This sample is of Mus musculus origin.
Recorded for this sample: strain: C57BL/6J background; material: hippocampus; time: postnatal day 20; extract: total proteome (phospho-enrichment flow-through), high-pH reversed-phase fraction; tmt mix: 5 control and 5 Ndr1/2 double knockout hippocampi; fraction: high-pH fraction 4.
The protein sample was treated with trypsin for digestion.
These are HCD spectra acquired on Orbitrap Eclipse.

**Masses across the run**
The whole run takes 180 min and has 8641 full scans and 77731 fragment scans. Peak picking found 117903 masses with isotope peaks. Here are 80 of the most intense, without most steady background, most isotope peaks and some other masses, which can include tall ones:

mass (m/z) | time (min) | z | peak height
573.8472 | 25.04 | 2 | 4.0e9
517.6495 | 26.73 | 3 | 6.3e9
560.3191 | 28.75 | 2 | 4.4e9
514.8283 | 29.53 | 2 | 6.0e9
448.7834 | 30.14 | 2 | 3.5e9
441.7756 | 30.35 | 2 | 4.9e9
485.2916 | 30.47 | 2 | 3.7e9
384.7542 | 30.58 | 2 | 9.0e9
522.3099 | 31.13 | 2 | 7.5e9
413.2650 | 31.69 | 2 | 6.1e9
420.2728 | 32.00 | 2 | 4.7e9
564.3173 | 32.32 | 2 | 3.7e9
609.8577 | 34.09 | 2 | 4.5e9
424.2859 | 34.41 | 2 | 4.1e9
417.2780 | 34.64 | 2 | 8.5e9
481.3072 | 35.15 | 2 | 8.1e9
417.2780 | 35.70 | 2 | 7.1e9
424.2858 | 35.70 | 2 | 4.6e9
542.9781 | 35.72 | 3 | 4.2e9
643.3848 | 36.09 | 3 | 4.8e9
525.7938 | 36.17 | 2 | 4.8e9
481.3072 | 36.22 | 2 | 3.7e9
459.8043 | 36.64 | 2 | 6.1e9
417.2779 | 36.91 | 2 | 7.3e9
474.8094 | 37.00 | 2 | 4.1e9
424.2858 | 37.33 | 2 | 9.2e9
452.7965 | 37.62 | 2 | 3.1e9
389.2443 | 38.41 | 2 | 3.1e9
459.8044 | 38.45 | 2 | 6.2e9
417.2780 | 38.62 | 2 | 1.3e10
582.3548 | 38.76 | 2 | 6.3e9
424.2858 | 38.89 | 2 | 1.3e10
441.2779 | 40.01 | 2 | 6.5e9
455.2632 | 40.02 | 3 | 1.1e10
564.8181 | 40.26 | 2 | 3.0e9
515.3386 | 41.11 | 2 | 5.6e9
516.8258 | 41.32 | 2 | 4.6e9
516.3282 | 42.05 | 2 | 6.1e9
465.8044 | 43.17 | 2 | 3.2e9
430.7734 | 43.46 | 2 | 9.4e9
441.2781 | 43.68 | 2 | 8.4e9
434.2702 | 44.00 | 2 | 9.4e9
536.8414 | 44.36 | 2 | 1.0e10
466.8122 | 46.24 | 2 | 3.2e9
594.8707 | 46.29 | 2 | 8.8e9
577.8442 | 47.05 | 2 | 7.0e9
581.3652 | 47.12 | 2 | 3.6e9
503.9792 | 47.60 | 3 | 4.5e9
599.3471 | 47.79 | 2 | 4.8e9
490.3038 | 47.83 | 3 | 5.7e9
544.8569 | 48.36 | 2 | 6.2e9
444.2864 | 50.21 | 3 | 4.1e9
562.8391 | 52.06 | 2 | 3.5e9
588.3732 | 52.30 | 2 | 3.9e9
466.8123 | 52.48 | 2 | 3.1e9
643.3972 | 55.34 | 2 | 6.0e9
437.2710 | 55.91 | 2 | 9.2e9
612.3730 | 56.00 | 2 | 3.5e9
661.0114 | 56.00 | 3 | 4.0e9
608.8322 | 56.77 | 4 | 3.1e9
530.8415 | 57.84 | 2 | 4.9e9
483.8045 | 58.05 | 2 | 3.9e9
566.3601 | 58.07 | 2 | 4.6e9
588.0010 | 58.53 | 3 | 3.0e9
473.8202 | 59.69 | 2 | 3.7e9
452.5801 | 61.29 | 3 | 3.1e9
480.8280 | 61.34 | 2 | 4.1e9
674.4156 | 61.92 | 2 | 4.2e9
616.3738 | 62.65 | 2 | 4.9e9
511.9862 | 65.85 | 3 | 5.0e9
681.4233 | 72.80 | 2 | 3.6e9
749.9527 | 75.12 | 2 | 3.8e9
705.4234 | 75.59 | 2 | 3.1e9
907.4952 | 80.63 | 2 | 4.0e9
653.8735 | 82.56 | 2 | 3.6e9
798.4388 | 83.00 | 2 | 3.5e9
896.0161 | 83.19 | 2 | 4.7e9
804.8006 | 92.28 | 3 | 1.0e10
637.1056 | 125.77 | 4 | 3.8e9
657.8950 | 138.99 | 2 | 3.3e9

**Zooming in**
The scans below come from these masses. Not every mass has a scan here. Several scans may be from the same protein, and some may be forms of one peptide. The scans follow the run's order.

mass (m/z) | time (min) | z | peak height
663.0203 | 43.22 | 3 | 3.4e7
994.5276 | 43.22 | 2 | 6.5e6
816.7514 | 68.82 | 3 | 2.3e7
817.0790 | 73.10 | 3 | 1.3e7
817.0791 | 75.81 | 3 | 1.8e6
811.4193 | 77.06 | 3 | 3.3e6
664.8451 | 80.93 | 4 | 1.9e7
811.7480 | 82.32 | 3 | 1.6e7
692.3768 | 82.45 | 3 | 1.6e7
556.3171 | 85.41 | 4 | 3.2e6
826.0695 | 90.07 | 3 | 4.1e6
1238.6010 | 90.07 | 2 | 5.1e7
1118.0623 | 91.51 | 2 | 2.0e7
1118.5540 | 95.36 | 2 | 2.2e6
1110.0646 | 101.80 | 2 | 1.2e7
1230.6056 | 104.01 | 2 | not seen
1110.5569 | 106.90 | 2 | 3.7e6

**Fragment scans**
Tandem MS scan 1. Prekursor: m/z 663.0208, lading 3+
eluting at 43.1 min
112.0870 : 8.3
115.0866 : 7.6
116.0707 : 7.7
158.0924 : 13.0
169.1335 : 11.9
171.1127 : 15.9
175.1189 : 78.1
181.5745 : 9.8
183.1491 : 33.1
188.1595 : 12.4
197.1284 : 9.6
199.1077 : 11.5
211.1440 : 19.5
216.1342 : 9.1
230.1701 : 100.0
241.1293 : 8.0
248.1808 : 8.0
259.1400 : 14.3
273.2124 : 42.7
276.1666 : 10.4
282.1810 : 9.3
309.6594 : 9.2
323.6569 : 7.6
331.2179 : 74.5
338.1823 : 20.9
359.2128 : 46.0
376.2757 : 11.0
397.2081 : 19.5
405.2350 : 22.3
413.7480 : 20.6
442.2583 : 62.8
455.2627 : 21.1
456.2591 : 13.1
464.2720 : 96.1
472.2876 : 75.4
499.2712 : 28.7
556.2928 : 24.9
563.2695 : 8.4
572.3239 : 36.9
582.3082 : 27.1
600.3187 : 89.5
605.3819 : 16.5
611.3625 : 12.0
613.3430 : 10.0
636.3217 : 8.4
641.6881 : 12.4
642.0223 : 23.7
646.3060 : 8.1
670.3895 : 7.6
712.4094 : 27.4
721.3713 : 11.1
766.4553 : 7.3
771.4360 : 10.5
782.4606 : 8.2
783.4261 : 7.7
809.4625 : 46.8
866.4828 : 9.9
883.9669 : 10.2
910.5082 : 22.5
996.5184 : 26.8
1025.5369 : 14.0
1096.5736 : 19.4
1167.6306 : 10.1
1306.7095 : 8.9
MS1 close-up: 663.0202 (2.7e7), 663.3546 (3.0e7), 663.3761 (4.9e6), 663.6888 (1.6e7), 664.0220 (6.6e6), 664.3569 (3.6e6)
Peptide call: [TMT6plex]-EM[Oxidation]GTPLADTPTRPVTR
Match confidence: 90%
Source protein: Dihydropyrimidinase-related protein 5 (Dpysl5, Q9EQF6)
Ions assigned: 175.1189 -> y1, 276.1666 -> y2, 472.2876 -> y4, 413.7480 -> y7(2+), 464.2720 -> y8(2+), 359.2128 -> b1, 563.2695 -> b3, 158.0924 -> y1-NH3, 259.1400 -> y2-NH3, 455.2627 -> y4-NH3, 611.3625 -> y5-NH3, 712.4094 -> y6-NH3, 809.4625 -> y7-NH3, 405.2350 -> y7-NH3(2+), 910.5082 -> y8-NH3, 1025.5369 -> y9-NH3, 1096.5736 -> y10-NH3, 1306.7095 -> y12-NH3, 499.2712 -> b3-CH4SO, 600.3187 -> b4-CH4SO, 646.3060 -> b4-H2O, 996.5184 -> b8-CH4SO, 331.2179 -> a1, 641.6881 -> p-CH4SO(3+), 169.1335 -> internal PV-CO, 171.1127 -> internal TP-CO, 183.1491 -> internal PL-CO, 197.1284 -> internal PV, 199.1077 -> internal TP, 211.1440 -> internal PL, 282.1810 -> internal PLA, 397.2081 -> internal PLAD, 456.2591 -> internal TPTR, 112.0870 -> imm. R-NH3, 230.1701 -> cleaved tag, 642.0223 -> p-CH4SO(3+) M+1

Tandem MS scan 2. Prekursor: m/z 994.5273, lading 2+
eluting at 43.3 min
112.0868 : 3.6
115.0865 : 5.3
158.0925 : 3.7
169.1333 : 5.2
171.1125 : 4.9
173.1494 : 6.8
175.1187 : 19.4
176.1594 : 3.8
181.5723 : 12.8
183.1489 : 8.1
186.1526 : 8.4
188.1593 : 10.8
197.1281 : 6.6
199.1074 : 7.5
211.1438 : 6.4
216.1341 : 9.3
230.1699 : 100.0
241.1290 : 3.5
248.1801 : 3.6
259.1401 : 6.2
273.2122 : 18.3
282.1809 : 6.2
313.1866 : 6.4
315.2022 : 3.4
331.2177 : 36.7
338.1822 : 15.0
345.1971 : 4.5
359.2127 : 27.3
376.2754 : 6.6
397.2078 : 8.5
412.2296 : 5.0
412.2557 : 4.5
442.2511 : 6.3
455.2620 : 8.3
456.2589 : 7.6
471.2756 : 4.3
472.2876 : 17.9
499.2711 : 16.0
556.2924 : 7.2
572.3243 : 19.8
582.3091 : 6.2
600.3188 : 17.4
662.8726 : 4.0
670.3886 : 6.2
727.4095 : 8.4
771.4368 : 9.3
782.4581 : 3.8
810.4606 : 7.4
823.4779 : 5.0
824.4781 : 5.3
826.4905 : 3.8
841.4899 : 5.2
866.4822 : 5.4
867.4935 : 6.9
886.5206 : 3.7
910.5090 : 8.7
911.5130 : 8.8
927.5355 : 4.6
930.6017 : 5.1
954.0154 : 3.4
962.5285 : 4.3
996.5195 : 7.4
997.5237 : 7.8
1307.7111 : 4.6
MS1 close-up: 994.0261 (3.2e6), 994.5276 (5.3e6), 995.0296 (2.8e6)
Peptide call: [TMT6plex]-EM[Oxidation]GTPLADTPTRPVTR via the M+1 peak
Match confidence: 80%
Other contenders: other (prob. 20%)
Source protein: Dihydropyrimidinase-related protein 5 (Dpysl5, Q9EQF6), if the peptide is right
Ions assigned: 175.1187 -> y1, 472.2876 -> y4, 826.4905 -> y7, 927.5355 -> y8, 359.2127 -> b1, 158.0925 -> y1-NH3, 259.1401 -> y2-NH3, 455.2620 -> y4-NH3, 910.5090 -> y8-NH3, 442.2511 -> b2-CH4SO, 499.2711 -> b3-CH4SO, 600.3188 -> b4-CH4SO, 810.4606 -> b6-CH4SO, 996.5195 -> b8-CH4SO, 331.2177 -> a1, 282.1809 -> internal PLA, 397.2078 -> internal PLAD, 456.2589 -> internal TPTR, 112.0868 -> imm. R-NH3, 230.1699 -> cleaved tag, 911.5130 -> y8-NH3 M+1, 997.5237 -> b8-CH4SO M+1

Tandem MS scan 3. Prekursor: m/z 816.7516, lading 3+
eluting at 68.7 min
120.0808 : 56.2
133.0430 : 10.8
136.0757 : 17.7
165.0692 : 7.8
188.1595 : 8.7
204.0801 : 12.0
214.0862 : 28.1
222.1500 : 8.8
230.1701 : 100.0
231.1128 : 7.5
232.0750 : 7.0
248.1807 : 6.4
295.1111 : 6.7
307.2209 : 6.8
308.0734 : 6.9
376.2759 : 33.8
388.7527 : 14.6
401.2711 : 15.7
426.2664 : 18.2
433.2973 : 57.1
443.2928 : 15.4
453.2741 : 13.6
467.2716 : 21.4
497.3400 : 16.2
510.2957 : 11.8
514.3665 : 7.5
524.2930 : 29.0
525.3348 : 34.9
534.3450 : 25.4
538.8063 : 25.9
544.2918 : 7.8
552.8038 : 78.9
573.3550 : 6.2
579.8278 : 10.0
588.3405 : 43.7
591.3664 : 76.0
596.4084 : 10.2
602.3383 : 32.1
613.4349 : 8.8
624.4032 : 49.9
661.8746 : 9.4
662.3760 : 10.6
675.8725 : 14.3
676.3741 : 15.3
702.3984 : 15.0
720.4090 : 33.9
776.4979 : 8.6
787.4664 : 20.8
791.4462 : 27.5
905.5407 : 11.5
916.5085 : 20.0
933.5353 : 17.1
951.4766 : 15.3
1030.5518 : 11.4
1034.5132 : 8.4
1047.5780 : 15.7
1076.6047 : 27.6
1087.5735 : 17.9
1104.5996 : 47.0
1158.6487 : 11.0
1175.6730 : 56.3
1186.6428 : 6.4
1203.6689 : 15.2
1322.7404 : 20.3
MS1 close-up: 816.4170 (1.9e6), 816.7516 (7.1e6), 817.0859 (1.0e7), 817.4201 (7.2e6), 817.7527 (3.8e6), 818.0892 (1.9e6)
Peptide call: [TMT6plex]-GRVVYENGVFM[Oxidation]C[Carbamidomethyl]AEGTGK[TMT6plex]
Match confidence: 99%
Source protein: Dihydropyrimidinase-related protein 5 (Dpysl5, Q9EQF6)
Ions assigned: 376.2759 -> y1, 433.2973 -> y2, 534.3450 -> y3, 591.3664 -> y4, 720.4090 -> y5, 791.4462 -> y6, 951.4766 -> y7, 443.2928 -> b2, 222.1500 -> b2(2+), 933.5353 -> b6, 467.2716 -> b6(2+), 1047.5780 -> b7, 524.2930 -> b7(2+), 1104.5996 -> b8, 552.8038 -> b8(2+), 1203.6689 -> b9, 602.3383 -> b9(2+), 675.8725 -> b10(2+), 573.3550 -> y4-H2O, 702.3984 -> y5-H2O, 1034.5132 -> y8-CH4SO, 426.2664 -> b2-NH3, 525.3348 -> b3-NH3, 624.4032 -> b4-NH3, 787.4664 -> b5-NH3, 916.5085 -> b6-NH3, 1030.5518 -> b7-NH3, 1087.5735 -> b8-NH3, 544.2918 -> b8-NH3(2+), 1186.6428 -> b9-NH3, 514.3665 -> a3, 905.5407 -> a6, 1076.6047 -> a8, 1175.6730 -> a9, 204.0801 -> internal C[Carbamidomethyl]A-CO, 232.0750 -> internal C[Carbamidomethyl]A, 295.1111 -> internal FM[Oxidation], 308.0734 -> internal M[Oxidation]C[Carbamidomethyl], 120.0808 -> imm. F, 133.0430 -> imm. C(cam), 136.0757 -> imm. Y, 230.1701 -> cleaved tag, 676.3741 -> b10(2+) M+1

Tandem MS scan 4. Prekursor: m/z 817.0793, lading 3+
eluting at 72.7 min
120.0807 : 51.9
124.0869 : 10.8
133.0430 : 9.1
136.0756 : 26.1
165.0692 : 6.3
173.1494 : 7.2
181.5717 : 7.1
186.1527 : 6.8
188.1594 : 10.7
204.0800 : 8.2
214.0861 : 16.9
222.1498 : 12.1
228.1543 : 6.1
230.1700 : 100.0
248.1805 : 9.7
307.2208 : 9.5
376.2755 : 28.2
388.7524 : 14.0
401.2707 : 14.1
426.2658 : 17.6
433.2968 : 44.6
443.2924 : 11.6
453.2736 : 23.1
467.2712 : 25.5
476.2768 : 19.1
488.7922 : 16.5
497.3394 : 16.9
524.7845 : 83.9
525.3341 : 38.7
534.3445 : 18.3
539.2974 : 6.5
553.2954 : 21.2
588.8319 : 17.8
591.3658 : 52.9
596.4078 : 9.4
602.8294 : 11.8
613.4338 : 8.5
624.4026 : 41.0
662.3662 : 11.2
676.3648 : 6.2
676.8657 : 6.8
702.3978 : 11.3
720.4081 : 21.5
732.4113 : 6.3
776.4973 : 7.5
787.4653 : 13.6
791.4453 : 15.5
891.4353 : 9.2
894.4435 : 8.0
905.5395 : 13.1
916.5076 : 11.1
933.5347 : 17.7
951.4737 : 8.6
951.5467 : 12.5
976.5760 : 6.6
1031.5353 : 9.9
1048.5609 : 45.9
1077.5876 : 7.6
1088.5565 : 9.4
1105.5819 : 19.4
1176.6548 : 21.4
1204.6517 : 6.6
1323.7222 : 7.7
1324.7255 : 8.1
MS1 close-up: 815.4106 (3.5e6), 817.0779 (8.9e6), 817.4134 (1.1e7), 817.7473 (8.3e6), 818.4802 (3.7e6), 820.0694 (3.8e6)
Relative to scan 3, this peptide measures about 0.98 Da heavier. Recurring here: scan 3's b6(2+), y1, y2, y3, y4, y5, y6 and y7. Shifted by that mass, divided by the ion's charge: scan 3's b7 to 1048.5609, b7(2+) to 524.7845, b8 to 1105.5819, b8(2+) to 553.2954, b9 to 1204.6517.
Peptide call: [TMT6plex]-GRVVYEN[Deamidated]GVFM[Oxidation]C[Carbamidomethyl]AEGTGK[TMT6plex]
Match confidence: 99%
Source protein: Dihydropyrimidinase-related protein 5 (Dpysl5, Q9EQF6)
Ions assigned: 376.2755 -> y1, 433.2968 -> y2, 534.3445 -> y3, 591.3658 -> y4, 720.4081 -> y5, 791.4453 -> y6, 951.4737 -> y7, 443.2924 -> b2, 222.1498 -> b2(2+), 933.5347 -> b6, 467.2712 -> b6(2+), 1048.5609 -> b7, 524.7845 -> b7(2+), 1105.5819 -> b8, 553.2954 -> b8(2+), 1204.6517 -> b9, 602.8294 -> b9(2+), 676.3648 -> b10(2+), 702.3978 -> y5-H2O, 426.2658 -> b2-NH3, 525.3341 -> b3-NH3, 624.4026 -> b4-NH3, 787.4653 -> b5-NH3, 916.5076 -> b6-NH3, 1031.5353 -> b7-NH3, 1088.5565 -> b8-NH3, 905.5395 -> a6, 1077.5876 -> a8, 1176.6548 -> a9, 120.0807 -> imm. F, 133.0430 -> imm. C(cam), 136.0756 -> imm. Y, 230.1700 -> cleaved tag, 676.8657 -> b10(2+) M+1

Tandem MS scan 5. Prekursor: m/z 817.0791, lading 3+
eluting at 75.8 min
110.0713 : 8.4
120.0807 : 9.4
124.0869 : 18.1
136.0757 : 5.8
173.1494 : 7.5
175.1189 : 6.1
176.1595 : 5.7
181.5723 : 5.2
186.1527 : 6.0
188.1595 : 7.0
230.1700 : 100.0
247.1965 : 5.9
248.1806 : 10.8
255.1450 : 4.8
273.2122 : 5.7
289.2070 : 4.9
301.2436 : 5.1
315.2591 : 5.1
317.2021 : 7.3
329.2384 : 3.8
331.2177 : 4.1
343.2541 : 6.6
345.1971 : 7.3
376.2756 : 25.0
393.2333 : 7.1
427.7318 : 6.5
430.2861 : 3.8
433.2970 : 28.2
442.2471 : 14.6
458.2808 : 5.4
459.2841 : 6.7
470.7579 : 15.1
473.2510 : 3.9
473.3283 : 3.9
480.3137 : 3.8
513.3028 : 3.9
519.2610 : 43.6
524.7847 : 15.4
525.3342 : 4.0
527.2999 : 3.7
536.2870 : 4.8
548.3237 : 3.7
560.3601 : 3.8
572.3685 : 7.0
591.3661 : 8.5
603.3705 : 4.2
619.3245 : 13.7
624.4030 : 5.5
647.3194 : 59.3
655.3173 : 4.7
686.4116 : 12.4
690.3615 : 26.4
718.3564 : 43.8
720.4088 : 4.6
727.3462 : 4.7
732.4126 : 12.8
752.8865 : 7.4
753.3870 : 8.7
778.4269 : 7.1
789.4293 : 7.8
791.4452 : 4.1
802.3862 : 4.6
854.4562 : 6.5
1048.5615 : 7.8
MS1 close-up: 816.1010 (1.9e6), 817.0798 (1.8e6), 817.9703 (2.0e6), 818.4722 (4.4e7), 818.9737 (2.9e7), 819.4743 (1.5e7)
The same precursor as scan 4, but 3 min later. Shared peaks include scan 4's b7, b7(2+), y1, y2, y4, y5 and y6.
Peptide call: [TMT6plex]-GRVVYEN[Deamidated]GVFM[Oxidation]C[Carbamidomethyl]AEGTGK[TMT6plex]
Match confidence: 85%
Other contenders: other (prob. 15%)
Source protein: Dihydropyrimidinase-related protein 5 (Dpysl5, Q9EQF6)
Ions assigned: 376.2756 -> y1, 433.2970 -> y2, 591.3661 -> y4, 720.4088 -> y5, 791.4452 -> y6, 1048.5615 -> b7, 524.7847 -> b7(2+), 525.3342 -> b3-NH3, 624.4030 -> b4-NH3, 120.0807 -> imm. F, 136.0757 -> imm. Y, 230.1700 -> cleaved tag

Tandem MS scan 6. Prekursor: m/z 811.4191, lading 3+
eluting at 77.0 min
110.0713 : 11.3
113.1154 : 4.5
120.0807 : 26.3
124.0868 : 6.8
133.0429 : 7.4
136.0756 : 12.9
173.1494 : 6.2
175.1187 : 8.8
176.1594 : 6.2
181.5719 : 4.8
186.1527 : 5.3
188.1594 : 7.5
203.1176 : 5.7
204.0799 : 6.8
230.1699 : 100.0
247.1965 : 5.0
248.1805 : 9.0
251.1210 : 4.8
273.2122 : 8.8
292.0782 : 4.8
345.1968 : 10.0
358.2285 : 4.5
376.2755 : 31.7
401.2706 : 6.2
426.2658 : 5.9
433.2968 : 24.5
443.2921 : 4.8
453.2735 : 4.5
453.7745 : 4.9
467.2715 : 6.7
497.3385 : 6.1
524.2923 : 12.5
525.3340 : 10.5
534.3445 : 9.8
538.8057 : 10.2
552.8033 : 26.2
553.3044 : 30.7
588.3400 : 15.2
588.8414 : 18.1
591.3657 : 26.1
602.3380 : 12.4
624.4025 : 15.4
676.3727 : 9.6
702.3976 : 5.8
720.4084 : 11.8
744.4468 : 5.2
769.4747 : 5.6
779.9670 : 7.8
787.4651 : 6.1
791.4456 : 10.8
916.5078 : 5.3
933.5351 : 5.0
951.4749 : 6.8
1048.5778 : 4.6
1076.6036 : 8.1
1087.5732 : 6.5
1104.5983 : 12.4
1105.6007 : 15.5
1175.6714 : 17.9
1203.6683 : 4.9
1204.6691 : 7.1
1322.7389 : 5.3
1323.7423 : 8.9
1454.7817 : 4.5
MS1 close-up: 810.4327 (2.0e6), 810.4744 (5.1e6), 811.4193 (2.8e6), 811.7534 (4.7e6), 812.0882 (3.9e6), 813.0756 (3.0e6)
Relative to scan 3, this peptide measures about 16.00 Da lighter. Shared peaks include that scan's b9(2+), y1, y2, y3, y4, y5, y6 and y7.
Peptide call: [TMT6plex]-GRVVYENGVFMC[Carbamidomethyl]AEGTGK[TMT6plex]
Match confidence: 99%
Source protein: Dihydropyrimidinase-related protein 5 (Dpysl5, Q9EQF6)
Ions assigned: 376.2755 -> y1, 433.2968 -> y2, 534.3445 -> y3, 591.3657 -> y4, 720.4084 -> y5, 791.4456 -> y6, 951.4749 -> y7, 443.2921 -> b2, 933.5351 -> b6, 467.2715 -> b6(2+), 524.2923 -> b7(2+), 1104.5983 -> b8, 552.8033 -> b8(2+), 1203.6683 -> b9, 602.3380 -> b9(2+), 702.3976 -> y5-H2O, 426.2658 -> b2-NH3, 525.3340 -> b3-NH3, 624.4025 -> b4-NH3, 787.4651 -> b5-NH3, 916.5078 -> b6-NH3, 1087.5732 -> b8-NH3, 1076.6036 -> a8, 1175.6714 -> a9, 292.0782 -> internal MC[Carbamidomethyl], 120.0807 -> imm. F, 133.0429 -> imm. C(cam), 136.0756 -> imm. Y, 230.1699 -> cleaved tag, 553.3044 -> b8(2+) M+1, 1105.6007 -> b8 M+1, 1204.6691 -> b9 M+1

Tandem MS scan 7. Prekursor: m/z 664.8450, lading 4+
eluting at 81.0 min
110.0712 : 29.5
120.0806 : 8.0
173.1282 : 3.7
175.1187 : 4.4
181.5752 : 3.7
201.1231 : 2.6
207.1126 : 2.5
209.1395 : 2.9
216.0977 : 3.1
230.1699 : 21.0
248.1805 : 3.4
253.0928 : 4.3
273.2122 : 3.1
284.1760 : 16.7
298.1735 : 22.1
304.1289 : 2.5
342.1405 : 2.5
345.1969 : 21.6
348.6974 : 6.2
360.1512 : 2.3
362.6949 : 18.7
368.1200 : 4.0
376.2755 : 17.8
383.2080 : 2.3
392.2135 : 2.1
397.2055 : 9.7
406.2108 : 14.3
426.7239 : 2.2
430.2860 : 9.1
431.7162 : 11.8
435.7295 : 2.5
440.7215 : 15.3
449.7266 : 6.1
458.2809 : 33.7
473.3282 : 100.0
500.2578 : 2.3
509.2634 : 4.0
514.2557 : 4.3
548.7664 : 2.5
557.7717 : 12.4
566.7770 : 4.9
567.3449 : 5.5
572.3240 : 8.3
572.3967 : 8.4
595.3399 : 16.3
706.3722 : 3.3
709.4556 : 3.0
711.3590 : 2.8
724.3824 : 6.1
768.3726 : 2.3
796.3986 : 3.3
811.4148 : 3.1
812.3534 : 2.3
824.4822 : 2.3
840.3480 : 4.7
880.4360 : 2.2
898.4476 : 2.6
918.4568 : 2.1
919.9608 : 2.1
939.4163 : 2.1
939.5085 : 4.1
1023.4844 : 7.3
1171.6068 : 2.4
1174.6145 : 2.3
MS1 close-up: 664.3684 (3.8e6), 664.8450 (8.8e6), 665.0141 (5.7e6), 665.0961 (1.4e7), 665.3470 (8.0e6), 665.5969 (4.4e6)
Peptide call: [TMT6plex]-DLHESSFSLSGSQIDDHVPK[TMT6plex]
Match confidence: 99%
Source protein: Dihydropyrimidinase-related protein 5 (Dpysl5, Q9EQF6)
Ions assigned: 376.2755 -> y1, 473.3282 -> y2, 572.3967 -> y3, 709.4556 -> y4, 824.4822 -> y5, 939.5085 -> y6, 706.3722 -> y11(2+), 345.1969 -> b1, 458.2809 -> b2, 595.3399 -> b3, 298.1735 -> b3(2+), 724.3824 -> b4, 362.6949 -> b4(2+), 811.4148 -> b5, 406.2108 -> b5(2+), 898.4476 -> b6, 449.7266 -> b6(2+), 566.7770 -> b8(2+), 397.2055 -> b5-H2O(2+), 880.4360 -> b6-H2O, 440.7215 -> b6-H2O(2+), 514.2557 -> b7-H2O(2+), 557.7717 -> b8-H2O(2+), 430.2860 -> a2, 567.3449 -> a3, 173.1282 -> internal SL-CO, 201.1231 -> internal SL, 216.0977 -> internal SQ, 253.0928 -> internal DH, 360.1512 -> internal SGSQ, 368.1200 -> internal DDH, 110.0712 -> imm. H, 120.0806 -> imm. F, 230.1699 -> cleaved tag

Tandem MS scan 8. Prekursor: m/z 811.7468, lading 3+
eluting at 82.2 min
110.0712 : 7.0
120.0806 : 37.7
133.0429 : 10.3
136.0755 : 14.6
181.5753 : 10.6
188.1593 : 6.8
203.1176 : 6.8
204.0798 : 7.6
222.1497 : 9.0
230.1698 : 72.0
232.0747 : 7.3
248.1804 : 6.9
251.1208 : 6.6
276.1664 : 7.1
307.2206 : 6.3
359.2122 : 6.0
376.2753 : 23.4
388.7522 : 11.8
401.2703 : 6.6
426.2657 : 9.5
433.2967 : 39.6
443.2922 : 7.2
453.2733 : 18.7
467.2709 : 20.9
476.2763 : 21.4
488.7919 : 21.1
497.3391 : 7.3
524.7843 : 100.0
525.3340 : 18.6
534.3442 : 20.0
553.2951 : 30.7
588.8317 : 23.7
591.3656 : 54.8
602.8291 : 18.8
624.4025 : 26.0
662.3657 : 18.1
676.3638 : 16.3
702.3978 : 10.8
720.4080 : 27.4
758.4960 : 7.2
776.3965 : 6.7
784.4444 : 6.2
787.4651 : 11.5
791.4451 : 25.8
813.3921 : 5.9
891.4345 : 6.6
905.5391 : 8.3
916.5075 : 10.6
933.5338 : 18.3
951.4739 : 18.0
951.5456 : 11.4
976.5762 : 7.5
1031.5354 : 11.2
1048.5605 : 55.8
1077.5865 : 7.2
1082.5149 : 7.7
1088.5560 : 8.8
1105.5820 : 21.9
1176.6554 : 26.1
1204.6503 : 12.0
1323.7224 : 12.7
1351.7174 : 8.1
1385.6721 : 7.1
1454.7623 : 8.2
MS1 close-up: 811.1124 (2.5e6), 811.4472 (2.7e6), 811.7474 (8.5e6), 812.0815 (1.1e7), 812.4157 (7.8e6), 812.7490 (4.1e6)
Against scan 6, the neutral mass is about 0.98 Da heavier. The peaks in common include scan 6's b6(2+), y1, y2, y3, y4, y5, y6 and y7. Moved by the same mass, divided by the ion's charge: that scan's b7(2+) to 524.7843, b8 to 1105.5820, b8(2+) to 553.2951, b9 to 1204.6503, b9(2+) to 602.8291.
Peptide call: [TMT6plex]-GRVVYEN[Deamidated]GVFMC[Carbamidomethyl]AEGTGK[TMT6plex]
Match confidence: 99%
Source protein: Dihydropyrimidinase-related protein 5 (Dpysl5, Q9EQF6)
Ions assigned: 376.2753 -> y1, 433.2967 -> y2, 534.3442 -> y3, 591.3656 -> y4, 720.4080 -> y5, 791.4451 -> y6, 951.4739 -> y7, 1082.5149 -> y8, 1385.6721 -> y11, 443.2922 -> b2, 222.1497 -> b2(2+), 933.5338 -> b6, 467.2709 -> b6(2+), 1048.5605 -> b7, 524.7843 -> b7(2+), 1105.5820 -> b8, 553.2951 -> b8(2+), 1204.6503 -> b9, 602.8291 -> b9(2+), 1351.7174 -> b10, 676.3638 -> b10(2+), 702.3978 -> y5-H2O, 426.2657 -> b2-NH3, 525.3340 -> b3-NH3, 624.4025 -> b4-NH3, 787.4651 -> b5-NH3, 916.5075 -> b6-NH3, 1031.5354 -> b7-NH3, 1088.5560 -> b8-NH3, 813.3921 -> b12-NH3(2+), 905.5391 -> a6, 1077.5865 -> a8, 1176.6554 -> a9, 1323.7224 -> a10, 204.0798 -> internal C[Carbamidomethyl]A-CO, 232.0747 -> internal C[Carbamidomethyl]A, 120.0806 -> imm. F, 133.0429 -> imm. C(cam), 136.0755 -> imm. Y, 230.1698 -> cleaved tag

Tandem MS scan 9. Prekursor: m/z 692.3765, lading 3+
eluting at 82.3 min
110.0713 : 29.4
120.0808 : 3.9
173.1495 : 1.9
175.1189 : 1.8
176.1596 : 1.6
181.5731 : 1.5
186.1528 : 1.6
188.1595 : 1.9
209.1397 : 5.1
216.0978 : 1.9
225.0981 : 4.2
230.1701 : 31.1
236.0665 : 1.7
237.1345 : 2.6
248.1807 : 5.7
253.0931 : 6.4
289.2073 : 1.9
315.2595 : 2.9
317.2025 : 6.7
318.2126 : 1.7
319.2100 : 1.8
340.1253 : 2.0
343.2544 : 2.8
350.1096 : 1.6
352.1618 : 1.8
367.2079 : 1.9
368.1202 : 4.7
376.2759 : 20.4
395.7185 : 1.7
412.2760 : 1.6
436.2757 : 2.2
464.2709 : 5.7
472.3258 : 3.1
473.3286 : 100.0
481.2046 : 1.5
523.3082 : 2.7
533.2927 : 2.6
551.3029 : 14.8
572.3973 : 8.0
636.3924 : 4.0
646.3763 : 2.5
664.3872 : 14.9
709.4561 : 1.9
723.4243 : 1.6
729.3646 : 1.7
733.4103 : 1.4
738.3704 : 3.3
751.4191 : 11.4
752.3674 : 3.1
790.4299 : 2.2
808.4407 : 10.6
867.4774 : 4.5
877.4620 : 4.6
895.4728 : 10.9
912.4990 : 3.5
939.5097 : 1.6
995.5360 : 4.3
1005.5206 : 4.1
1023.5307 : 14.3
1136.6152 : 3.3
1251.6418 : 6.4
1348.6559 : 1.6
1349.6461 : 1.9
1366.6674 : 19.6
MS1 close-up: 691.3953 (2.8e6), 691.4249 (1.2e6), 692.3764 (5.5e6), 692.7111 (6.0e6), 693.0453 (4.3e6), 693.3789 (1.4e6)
Against scan 7, this peptide measures about 581.24 Da lighter. The peaks in common include that scan's y1, y2, y3, y4 and y6. Shifted by that mass: scan 7's b6 to 317.2025 (b1 here).
Peptide call: [TMT6plex]-SFSLSGSQIDDHVPK[TMT6plex]
Match confidence: 99%
Source protein: Dihydropyrimidinase-related protein 5 (Dpysl5, Q9EQF6)
Ions assigned: 376.2759 -> y1, 473.3286 -> y2, 572.3973 -> y3, 709.4561 -> y4, 939.5097 -> y6, 317.2025 -> b1, 464.2709 -> b2, 551.3029 -> b3, 664.3872 -> b4, 751.4191 -> b5, 808.4407 -> b6, 895.4728 -> b7, 1023.5307 -> b8, 1136.6152 -> b9, 1251.6418 -> b10, 1366.6674 -> b11, 752.3674 -> b12(2+), 533.2927 -> b3-H2O, 646.3763 -> b4-H2O, 733.4103 -> b5-H2O, 790.4299 -> b6-H2O, 877.4620 -> b7-H2O, 1005.5206 -> b8-H2O, 1348.6559 -> b11-H2O, 1349.6461 -> b11-NH3, 289.2073 -> a1, 436.2757 -> a2, 523.3082 -> a3, 636.3924 -> a4, 723.4243 -> a5, 867.4774 -> a7, 995.5360 -> a8, 209.1397 -> internal HV-CO, 216.0978 -> internal SQ, 225.0981 -> internal DH-CO, 237.1345 -> internal HV, 253.0931 -> internal DH, 352.1618 -> internal DHV, 368.1202 -> internal DDH, 481.2046 -> internal IDDH, 110.0713 -> imm. H, 120.0808 -> imm. F, 230.1701 -> cleaved tag

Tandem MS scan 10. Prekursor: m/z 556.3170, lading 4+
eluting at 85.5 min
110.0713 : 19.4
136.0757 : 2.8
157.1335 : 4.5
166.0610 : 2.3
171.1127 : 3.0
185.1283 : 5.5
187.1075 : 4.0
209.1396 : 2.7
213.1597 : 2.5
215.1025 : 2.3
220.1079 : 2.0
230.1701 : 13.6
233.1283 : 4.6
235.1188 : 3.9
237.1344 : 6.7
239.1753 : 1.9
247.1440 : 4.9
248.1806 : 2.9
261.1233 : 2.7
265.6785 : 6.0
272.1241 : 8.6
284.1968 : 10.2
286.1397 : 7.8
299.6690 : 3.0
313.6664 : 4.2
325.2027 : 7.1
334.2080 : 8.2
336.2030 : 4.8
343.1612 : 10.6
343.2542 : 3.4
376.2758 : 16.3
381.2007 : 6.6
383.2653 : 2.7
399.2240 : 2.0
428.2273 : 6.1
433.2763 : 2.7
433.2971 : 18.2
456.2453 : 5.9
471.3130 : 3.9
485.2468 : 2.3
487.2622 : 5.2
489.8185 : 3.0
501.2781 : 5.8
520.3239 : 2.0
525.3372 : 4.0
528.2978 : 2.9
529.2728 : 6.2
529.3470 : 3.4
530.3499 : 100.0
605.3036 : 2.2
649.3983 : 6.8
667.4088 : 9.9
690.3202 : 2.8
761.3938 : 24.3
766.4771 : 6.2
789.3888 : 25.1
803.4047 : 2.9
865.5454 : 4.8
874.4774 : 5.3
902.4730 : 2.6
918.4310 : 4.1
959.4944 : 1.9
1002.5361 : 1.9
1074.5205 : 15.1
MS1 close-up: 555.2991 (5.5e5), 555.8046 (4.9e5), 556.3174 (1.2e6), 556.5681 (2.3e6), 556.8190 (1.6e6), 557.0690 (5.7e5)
Peptide call: GVDRTPYLGDVAIVVHPGK[TMT6plex]
Match confidence: 99%
Source protein: Dihydropyrimidinase-related protein 5 (Dpysl5, Q9EQF6)
Ions assigned: 376.2758 -> y1, 433.2971 -> y2, 530.3499 -> y3, 265.6785 -> y3(2+), 667.4088 -> y4, 334.2080 -> y4(2+), 766.4771 -> y5, 865.5454 -> y6, 433.2763 -> y6(2+), 489.8185 -> y7(2+), 525.3372 -> y8(2+), 272.1241 -> b3, 428.2273 -> b4, 529.2728 -> b5, 313.6664 -> b6(2+), 789.3888 -> b7, 902.4730 -> b8, 959.4944 -> b9, 1074.5205 -> b10, 649.3983 -> y4-H2O, 501.2781 -> a5, 761.3938 -> a7, 874.4774 -> a8, 157.1335 -> internal AI-CO, 171.1127 -> internal LG, 185.1283 -> internal AI, 187.1075 -> internal VD-CO, 209.1396 -> internal VH-CO, 213.1597 -> internal IV, 215.1025 -> internal VD, 233.1283 -> internal PY-CO, 235.1188 -> internal HP, 237.1344 -> internal VH, 261.1233 -> internal PY, 284.1968 -> internal VAI, 286.1397 -> internal LGD, 336.2030 -> internal VVH, 343.1612 -> internal GDVA, 383.2653 -> internal VAIV, 399.2240 -> internal DVAI, 110.0713 -> imm. H, 136.0757 -> imm. Y, 230.1701 -> cleaved tag

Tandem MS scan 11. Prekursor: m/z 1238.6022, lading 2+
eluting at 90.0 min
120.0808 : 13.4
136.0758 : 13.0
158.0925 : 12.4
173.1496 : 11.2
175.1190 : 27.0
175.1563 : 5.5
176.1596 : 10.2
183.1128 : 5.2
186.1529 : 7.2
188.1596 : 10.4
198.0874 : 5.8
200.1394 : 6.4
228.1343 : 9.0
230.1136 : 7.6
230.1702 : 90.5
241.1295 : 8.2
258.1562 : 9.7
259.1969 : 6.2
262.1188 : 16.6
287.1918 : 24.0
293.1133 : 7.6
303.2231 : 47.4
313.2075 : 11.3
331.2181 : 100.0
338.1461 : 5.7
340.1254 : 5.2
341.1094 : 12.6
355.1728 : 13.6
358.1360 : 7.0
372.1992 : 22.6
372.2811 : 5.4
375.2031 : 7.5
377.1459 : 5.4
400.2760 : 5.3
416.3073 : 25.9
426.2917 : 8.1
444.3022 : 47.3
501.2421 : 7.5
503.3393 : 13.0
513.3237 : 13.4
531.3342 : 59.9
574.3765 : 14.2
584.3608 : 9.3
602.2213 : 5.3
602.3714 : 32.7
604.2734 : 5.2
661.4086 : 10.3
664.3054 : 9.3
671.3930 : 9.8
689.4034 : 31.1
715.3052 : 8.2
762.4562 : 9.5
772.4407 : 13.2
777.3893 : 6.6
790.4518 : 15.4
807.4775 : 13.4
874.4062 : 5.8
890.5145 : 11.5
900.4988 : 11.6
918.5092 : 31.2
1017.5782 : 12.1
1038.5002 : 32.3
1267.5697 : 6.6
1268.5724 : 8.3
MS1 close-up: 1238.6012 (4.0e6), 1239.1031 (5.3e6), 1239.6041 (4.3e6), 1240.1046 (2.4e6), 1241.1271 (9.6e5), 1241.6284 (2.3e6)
Peptide call: [TMT6plex]-TISASTQVQGGDFNLYENM[Oxidation]R
Match confidence: 90%
Source protein: Dihydropyrimidinase-related protein 5 (Dpysl5, Q9EQF6)
Ions assigned: 175.1190 -> y1, 331.2181 -> b1, 444.3022 -> b2, 531.3342 -> b3, 602.3714 -> b4, 689.4034 -> b5, 790.4518 -> b6, 918.5092 -> b7, 1017.5782 -> b8, 158.0925 -> y1-NH3, 258.1562 -> y2-CH4SO, 372.1992 -> y3-CH4SO, 501.2421 -> y4-CH4SO, 664.3054 -> y5-CH4SO, 777.3893 -> y6-CH4SO, 1038.5002 -> y8-CH4SO, 1267.5697 -> y11-CH4SO, 426.2917 -> b2-H2O, 513.3237 -> b3-H2O, 584.3608 -> b4-H2O, 671.3930 -> b5-H2O, 772.4407 -> b6-H2O, 900.4988 -> b7-H2O, 303.2231 -> a1, 416.3073 -> a2, 503.3393 -> a3, 574.3765 -> a4, 661.4086 -> a5, 762.4562 -> a6, 890.5145 -> a7, 200.1394 -> internal QV-CO, 228.1343 -> internal QV, 230.1136 -> internal TQ, 262.1188 -> internal FN, 293.1133 -> internal YE, 358.1360 -> internal QGGD, 375.2031 -> internal FNL, 377.1459 -> internal DFN, 120.0808 -> imm. F, 136.0758 -> imm. Y, 230.1702 -> cleaved tag, 1268.5724 -> y11-CH4SO M+1

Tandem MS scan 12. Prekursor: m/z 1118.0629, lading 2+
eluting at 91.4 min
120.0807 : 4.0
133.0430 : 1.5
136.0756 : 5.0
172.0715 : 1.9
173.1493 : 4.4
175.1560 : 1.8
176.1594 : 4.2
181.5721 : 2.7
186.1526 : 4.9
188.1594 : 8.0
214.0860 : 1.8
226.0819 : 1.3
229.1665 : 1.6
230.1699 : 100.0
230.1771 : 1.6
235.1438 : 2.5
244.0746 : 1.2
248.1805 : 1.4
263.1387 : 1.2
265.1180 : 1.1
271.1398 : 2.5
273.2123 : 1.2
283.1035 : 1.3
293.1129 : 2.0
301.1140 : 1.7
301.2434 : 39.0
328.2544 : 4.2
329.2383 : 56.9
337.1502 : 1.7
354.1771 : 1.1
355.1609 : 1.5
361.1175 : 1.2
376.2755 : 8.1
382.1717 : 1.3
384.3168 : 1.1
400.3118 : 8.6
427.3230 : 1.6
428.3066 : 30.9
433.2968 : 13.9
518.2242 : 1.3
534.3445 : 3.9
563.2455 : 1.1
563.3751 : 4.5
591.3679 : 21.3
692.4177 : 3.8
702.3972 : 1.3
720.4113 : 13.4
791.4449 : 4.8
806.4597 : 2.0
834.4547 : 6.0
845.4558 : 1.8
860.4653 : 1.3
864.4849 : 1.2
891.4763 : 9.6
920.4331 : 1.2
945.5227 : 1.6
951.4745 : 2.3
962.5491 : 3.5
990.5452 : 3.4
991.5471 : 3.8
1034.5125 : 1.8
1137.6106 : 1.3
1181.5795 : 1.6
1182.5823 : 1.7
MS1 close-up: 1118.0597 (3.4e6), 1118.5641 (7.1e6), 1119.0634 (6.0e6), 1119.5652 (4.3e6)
Relative to scan 3, the neutral mass is about 213.12 Da lighter. Recurring here: scan 3's y1, y2, y3, y6 and y7. Moved by the same mass: that scan's b6 to 720.4113 (b4 here), b7 to 834.4547 (b5 here), b8 to 891.4763 (b6 here), b9 to 990.5452 (b7 here).
Peptide call: [TMT6plex]-VVYENGVFM[Oxidation]C[Carbamidomethyl]AEGTGK[TMT6plex]
Match confidence: 99%
Source protein: Dihydropyrimidinase-related protein 5 (Dpysl5, Q9EQF6)
Ions assigned: 376.2755 -> y1, 433.2968 -> y2, 534.3445 -> y3, 791.4449 -> y6, 951.4745 -> y7, 329.2383 -> b1, 428.3066 -> b2, 591.3679 -> b3, 720.4113 -> b4, 834.4547 -> b5, 891.4763 -> b6, 990.5452 -> b7, 1137.6106 -> b8, 1034.5125 -> y8-CH4SO, 1181.5795 -> y9-CH4SO, 702.3972 -> b4-H2O, 301.2434 -> a1, 400.3118 -> a2, 563.3751 -> a3, 692.4177 -> a4, 806.4597 -> a5, 962.5491 -> a7, 172.0715 -> internal NG, 235.1438 -> internal VY-CO, 263.1387 -> internal VY, 265.1180 -> internal YE-CO, 271.1398 -> internal NGV, 283.1035 -> internal ENG-H2O, 293.1129 -> internal YE, 301.1140 -> internal ENG, 361.1175 -> internal C[Carbamidomethyl]AE, 120.0807 -> imm. F, 133.0430 -> imm. C(cam), 136.0756 -> imm. Y, 230.1699 -> cleaved tag, 991.5471 -> b7 M+1, 1182.5823 -> y9-CH4SO M+1

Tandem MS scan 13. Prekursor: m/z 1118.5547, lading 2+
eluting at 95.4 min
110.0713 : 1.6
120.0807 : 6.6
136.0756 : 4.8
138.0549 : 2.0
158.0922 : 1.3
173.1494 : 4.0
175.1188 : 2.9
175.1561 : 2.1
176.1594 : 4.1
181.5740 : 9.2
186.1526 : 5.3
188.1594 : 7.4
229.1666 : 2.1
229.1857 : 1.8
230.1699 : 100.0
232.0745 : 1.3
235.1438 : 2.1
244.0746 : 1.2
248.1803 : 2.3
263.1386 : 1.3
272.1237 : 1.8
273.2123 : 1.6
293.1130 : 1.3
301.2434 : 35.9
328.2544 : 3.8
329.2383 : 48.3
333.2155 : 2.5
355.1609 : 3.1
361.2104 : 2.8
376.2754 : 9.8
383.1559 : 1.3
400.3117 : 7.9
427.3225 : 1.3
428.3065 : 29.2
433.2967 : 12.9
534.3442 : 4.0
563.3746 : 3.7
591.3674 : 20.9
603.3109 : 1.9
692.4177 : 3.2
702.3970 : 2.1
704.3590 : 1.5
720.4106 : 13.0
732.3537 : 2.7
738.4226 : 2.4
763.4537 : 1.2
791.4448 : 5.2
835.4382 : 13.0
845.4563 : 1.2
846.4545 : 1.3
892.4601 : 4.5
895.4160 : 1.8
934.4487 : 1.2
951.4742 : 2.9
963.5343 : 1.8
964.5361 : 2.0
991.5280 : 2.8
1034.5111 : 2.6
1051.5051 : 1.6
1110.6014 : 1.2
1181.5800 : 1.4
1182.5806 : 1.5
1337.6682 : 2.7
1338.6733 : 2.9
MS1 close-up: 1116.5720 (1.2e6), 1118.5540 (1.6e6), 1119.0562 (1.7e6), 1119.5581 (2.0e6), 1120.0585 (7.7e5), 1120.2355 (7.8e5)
Against scan 12, this peptide measures about 0.98 Da heavier. Recurring here: scan 12's b2, b3, b4, y1, y2, y3, y6 and y7. Shifted by that mass: that scan's b5 to 835.4382, b6 to 892.4601, b7 to 991.5280.
Peptide call: [TMT6plex]-VVYEN[Deamidated]GVFM[Oxidation]C[Carbamidomethyl]AEGTGK[TMT6plex]
Match confidence: 95%
Source protein: Dihydropyrimidinase-related protein 5 (Dpysl5, Q9EQF6)
Ions assigned: 376.2754 -> y1, 433.2967 -> y2, 534.3442 -> y3, 791.4448 -> y6, 951.4742 -> y7, 329.2383 -> b1, 428.3065 -> b2, 591.3674 -> b3, 720.4106 -> b4, 835.4382 -> b5, 892.4601 -> b6, 991.5280 -> b7, 934.4487 -> y7-NH3, 1034.5111 -> y8-CH4SO, 1181.5800 -> y9-CH4SO, 1337.6682 -> y11-CH4SO, 702.3970 -> b4-H2O, 301.2434 -> a1, 400.3117 -> a2, 563.3746 -> a3, 692.4177 -> a4, 963.5343 -> a7, 232.0745 -> internal C[Carbamidomethyl]A, 235.1438 -> internal VY-CO, 263.1386 -> internal VY, 272.1237 -> internal N[Deamidated]GV, 293.1130 -> internal YE, 120.0807 -> imm. F, 136.0756 -> imm. Y, 230.1699 -> cleaved tag, 964.5361 -> a7 M+1, 1182.5806 -> y9-CH4SO M+1, 1338.6733 -> y11-CH4SO M+1

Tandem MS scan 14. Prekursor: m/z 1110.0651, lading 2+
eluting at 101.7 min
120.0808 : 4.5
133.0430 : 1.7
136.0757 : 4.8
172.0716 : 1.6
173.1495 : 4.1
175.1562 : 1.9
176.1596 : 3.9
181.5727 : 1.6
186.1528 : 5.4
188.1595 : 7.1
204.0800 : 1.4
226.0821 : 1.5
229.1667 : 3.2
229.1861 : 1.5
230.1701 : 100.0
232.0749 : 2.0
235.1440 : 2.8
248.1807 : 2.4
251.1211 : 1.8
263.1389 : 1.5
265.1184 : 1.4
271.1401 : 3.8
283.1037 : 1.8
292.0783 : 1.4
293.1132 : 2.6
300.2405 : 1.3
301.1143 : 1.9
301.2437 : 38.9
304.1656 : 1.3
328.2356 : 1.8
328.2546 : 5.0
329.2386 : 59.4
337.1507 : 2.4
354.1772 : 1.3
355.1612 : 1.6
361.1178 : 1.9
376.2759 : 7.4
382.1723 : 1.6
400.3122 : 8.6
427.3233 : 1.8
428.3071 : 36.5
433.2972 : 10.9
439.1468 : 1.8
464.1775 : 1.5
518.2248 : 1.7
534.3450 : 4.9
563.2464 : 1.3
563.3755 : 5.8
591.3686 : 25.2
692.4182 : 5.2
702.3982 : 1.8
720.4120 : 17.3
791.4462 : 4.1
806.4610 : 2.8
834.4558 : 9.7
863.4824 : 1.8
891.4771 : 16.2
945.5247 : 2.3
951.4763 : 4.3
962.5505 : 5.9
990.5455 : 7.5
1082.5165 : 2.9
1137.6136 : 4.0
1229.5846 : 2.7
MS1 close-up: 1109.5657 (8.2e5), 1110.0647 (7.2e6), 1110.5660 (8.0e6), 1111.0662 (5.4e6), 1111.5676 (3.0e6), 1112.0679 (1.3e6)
Against scan 12, this peptide measures about 16.00 Da lighter. The peaks in common include scan 12's b6, b7, b8, y1, y2, y3, y6 and y7.
Peptide call: [TMT6plex]-VVYENGVFMC[Carbamidomethyl]AEGTGK[TMT6plex]
Match confidence: 99%
Source protein: Dihydropyrimidinase-related protein 5 (Dpysl5, Q9EQF6)
Ions assigned: 376.2759 -> y1, 433.2972 -> y2, 534.3450 -> y3, 791.4462 -> y6, 951.4763 -> y7, 1082.5165 -> y8, 1229.5846 -> y9, 329.2386 -> b1, 428.3071 -> b2, 591.3686 -> b3, 720.4120 -> b4, 834.4558 -> b5, 891.4771 -> b6, 990.5455 -> b7, 1137.6136 -> b8, 702.3982 -> b4-H2O, 301.2437 -> a1, 400.3122 -> a2, 563.3755 -> a3, 692.4182 -> a4, 806.4610 -> a5, 863.4824 -> a6, 962.5505 -> a7, 172.0716 -> internal NG, 204.0800 -> internal C[Carbamidomethyl]A-CO, 232.0749 -> internal C[Carbamidomethyl]A, 235.1440 -> internal VY-CO, 263.1389 -> internal VY, 265.1184 -> internal YE-CO, 271.1401 -> internal NGV, 283.1037 -> internal ENG-H2O, 292.0783 -> internal MC[Carbamidomethyl], 293.1132 -> internal YE, 301.1143 -> internal ENG, 304.1656 -> internal GVF, 361.1178 -> internal C[Carbamidomethyl]AE, 439.1468 -> internal FMC[Carbamidomethyl], 464.1775 -> internal YENG, 120.0808 -> imm. F, 133.0430 -> imm. C(cam), 136.0757 -> imm. Y, 230.1701 -> cleaved tag

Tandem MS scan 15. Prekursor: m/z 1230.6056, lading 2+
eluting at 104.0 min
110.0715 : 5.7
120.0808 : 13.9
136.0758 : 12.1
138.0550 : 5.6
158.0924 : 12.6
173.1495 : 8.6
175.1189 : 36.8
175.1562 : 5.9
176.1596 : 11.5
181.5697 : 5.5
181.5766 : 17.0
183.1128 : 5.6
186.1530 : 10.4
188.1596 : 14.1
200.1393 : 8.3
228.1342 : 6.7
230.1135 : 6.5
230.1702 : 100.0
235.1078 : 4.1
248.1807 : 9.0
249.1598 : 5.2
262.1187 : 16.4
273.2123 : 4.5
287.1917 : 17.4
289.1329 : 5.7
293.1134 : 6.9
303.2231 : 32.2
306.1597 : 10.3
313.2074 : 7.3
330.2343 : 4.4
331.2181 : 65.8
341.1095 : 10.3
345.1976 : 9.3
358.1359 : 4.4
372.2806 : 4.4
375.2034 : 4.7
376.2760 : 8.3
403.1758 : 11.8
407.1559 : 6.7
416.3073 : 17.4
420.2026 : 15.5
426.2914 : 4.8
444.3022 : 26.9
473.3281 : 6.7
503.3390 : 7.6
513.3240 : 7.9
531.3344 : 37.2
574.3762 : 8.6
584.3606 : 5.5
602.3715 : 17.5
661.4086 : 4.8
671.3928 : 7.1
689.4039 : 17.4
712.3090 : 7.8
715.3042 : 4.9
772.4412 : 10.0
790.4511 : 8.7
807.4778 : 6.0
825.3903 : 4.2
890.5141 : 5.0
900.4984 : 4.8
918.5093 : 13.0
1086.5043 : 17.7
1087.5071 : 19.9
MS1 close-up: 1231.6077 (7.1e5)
Compared with scan 11, this peptide measures about 15.99 Da lighter. Recurring here: scan 11's b1, b2, b3, b4, b5, b6, b7 and y1.
Peptide call: [TMT6plex]-TISASTQVQGGDFNLYENMR
Match confidence: 99%
Source protein: Dihydropyrimidinase-related protein 5 (Dpysl5, Q9EQF6)
Ions assigned: 175.1189 -> y1, 306.1597 -> y2, 420.2026 -> y3, 712.3090 -> y5, 825.3903 -> y6, 1086.5043 -> y8, 331.2181 -> b1, 444.3022 -> b2, 531.3344 -> b3, 602.3715 -> b4, 689.4039 -> b5, 790.4511 -> b6, 918.5093 -> b7, 158.0924 -> y1-NH3, 289.1329 -> y2-NH3, 403.1758 -> y3-NH3, 426.2914 -> b2-H2O, 513.3240 -> b3-H2O, 584.3606 -> b4-H2O, 671.3928 -> b5-H2O, 772.4412 -> b6-H2O, 900.4984 -> b7-H2O, 303.2231 -> a1, 416.3073 -> a2, 503.3390 -> a3, 574.3762 -> a4, 661.4086 -> a5, 890.5141 -> a7, 200.1393 -> internal QV-CO, 228.1342 -> internal QV, 230.1135 -> internal TQ, 262.1187 -> internal FN, 293.1134 -> internal YE, 358.1359 -> internal QGGD, 375.2034 -> internal FNL, 407.1559 -> internal YEN, 120.0808 -> imm. F, 136.0758 -> imm. Y, 230.1702 -> cleaved tag, 1087.5071 -> y8 M+1

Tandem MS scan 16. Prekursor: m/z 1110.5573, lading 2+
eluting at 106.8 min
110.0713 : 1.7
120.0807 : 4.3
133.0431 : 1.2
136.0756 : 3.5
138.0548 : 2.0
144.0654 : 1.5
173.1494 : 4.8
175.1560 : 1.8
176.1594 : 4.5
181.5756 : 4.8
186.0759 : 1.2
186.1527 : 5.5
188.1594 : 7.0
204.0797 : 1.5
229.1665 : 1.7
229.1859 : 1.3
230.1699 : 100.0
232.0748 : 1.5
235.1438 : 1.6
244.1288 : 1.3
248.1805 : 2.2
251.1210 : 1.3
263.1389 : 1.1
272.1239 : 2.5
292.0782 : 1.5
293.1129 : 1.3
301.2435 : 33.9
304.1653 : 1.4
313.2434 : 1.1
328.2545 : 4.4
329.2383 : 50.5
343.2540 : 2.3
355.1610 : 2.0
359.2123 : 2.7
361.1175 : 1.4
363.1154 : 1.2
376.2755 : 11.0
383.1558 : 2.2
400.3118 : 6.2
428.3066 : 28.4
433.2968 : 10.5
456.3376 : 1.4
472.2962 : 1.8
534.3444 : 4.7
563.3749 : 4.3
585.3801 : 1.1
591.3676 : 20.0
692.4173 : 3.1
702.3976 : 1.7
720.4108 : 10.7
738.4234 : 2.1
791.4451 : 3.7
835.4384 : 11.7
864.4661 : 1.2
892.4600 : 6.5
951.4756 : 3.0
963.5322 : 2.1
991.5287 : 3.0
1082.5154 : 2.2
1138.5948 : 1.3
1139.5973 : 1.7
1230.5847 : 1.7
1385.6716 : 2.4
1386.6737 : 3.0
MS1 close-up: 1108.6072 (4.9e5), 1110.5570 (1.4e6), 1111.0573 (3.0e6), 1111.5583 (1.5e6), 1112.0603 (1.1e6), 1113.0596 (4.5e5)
Against scan 14, the neutral mass is about 0.98 Da heavier. Recurring here: scan 14's b3, b4, y1, y2, y3, y6, y7 and y8. Moved by the same mass: scan 14's b5 to 835.4384, b6 to 892.4600, b7 to 991.5287, b8 to 1138.5948.
Peptide call: [TMT6plex]-VVYEN[Deamidated]GVFMC[Carbamidomethyl]AEGTGK[TMT6plex]
Match confidence: 95%
Source protein: Dihydropyrimidinase-related protein 5 (Dpysl5, Q9EQF6)
Ions assigned: 376.2755 -> y1, 433.2968 -> y2, 534.3444 -> y3, 791.4451 -> y6, 951.4756 -> y7, 1082.5154 -> y8, 1385.6716 -> y11, 329.2383 -> b1, 428.3066 -> b2, 591.3676 -> b3, 720.4108 -> b4, 835.4384 -> b5, 892.4600 -> b6, 991.5287 -> b7, 1138.5948 -> b8, 702.3976 -> b4-H2O, 301.2435 -> a1, 400.3118 -> a2, 563.3749 -> a3, 692.4173 -> a4, 864.4661 -> a6, 963.5322 -> a7, 204.0797 -> internal C[Carbamidomethyl]A-CO, 232.0748 -> internal C[Carbamidomethyl]A, 235.1438 -> internal VY-CO, 263.1389 -> internal VY, 272.1239 -> internal N[Deamidated]GV, 292.0782 -> internal MC[Carbamidomethyl], 293.1129 -> internal YE, 304.1653 -> internal GVF, 361.1175 -> internal C[Carbamidomethyl]AE, 363.1154 -> internal MC[Carbamidomethyl]A, 120.0807 -> imm. F, 133.0431 -> imm. C(cam), 136.0756 -> imm. Y, 230.1699 -> cleaved tag, 1139.5973 -> b8 M+1, 1386.6737 -> y11 M+1

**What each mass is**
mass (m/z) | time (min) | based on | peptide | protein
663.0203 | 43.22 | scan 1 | [TMT6plex]-EM[Oxidation]GTPLADTPTRPVTR | Dpysl5
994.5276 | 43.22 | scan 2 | [TMT6plex]-EM[Oxidation]GTPLADTPTRPVTR via the M+1 peak (uncertain) | Dpysl5, if the peptide is right
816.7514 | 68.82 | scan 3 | [TMT6plex]-GRVVYENGVFM[Oxidation]C[Carbamidomethyl]AEGTGK[TMT6plex] | Dpysl5
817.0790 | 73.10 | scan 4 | [TMT6plex]-GRVVYEN[Deamidated]GVFM[Oxidation]C[Carbamidomethyl]AEGTGK[TMT6plex] | Dpysl5
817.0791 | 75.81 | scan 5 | [TMT6plex]-GRVVYEN[Deamidated]GVFM[Oxidation]C[Carbamidomethyl]AEGTGK[TMT6plex] | Dpysl5
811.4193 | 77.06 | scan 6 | [TMT6plex]-GRVVYENGVFMC[Carbamidomethyl]AEGTGK[TMT6plex] | Dpysl5
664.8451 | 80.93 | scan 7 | [TMT6plex]-DLHESSFSLSGSQIDDHVPK[TMT6plex] | Dpysl5
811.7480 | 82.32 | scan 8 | [TMT6plex]-GRVVYEN[Deamidated]GVFMC[Carbamidomethyl]AEGTGK[TMT6plex] | Dpysl5
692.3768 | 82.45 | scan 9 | [TMT6plex]-SFSLSGSQIDDHVPK[TMT6plex] | Dpysl5
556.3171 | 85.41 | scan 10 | GVDRTPYLGDVAIVVHPGK[TMT6plex] | Dpysl5
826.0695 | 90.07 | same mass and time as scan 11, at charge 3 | [TMT6plex]-TISASTQVQGGDFNLYENM[Oxidation]R | Dpysl5
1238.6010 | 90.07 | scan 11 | [TMT6plex]-TISASTQVQGGDFNLYENM[Oxidation]R | Dpysl5
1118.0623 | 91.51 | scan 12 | [TMT6plex]-VVYENGVFM[Oxidation]C[Carbamidomethyl]AEGTGK[TMT6plex] | Dpysl5
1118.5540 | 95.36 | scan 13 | [TMT6plex]-VVYEN[Deamidated]GVFM[Oxidation]C[Carbamidomethyl]AEGTGK[TMT6plex] | Dpysl5
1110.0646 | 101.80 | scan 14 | [TMT6plex]-VVYENGVFMC[Carbamidomethyl]AEGTGK[TMT6plex] | Dpysl5
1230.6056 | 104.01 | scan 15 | [TMT6plex]-TISASTQVQGGDFNLYENMR | Dpysl5
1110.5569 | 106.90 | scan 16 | [TMT6plex]-VVYEN[Deamidated]GVFMC[Carbamidomethyl]AEGTGK[TMT6plex] | Dpysl5

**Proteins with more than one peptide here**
- Scans 1, 3, 4, 5, 6, 7, 8, 9, 10, 11, 12, 13, 14, 15 and 16: 7 peptides of Dihydropyrimidinase-related protein 5 (Dpysl5, Q9EQF6). These scans cover residues 412-431, 443-460, 486-504, 506-521 and 527-546 of its 564 residues. Scan 2 may belong here too.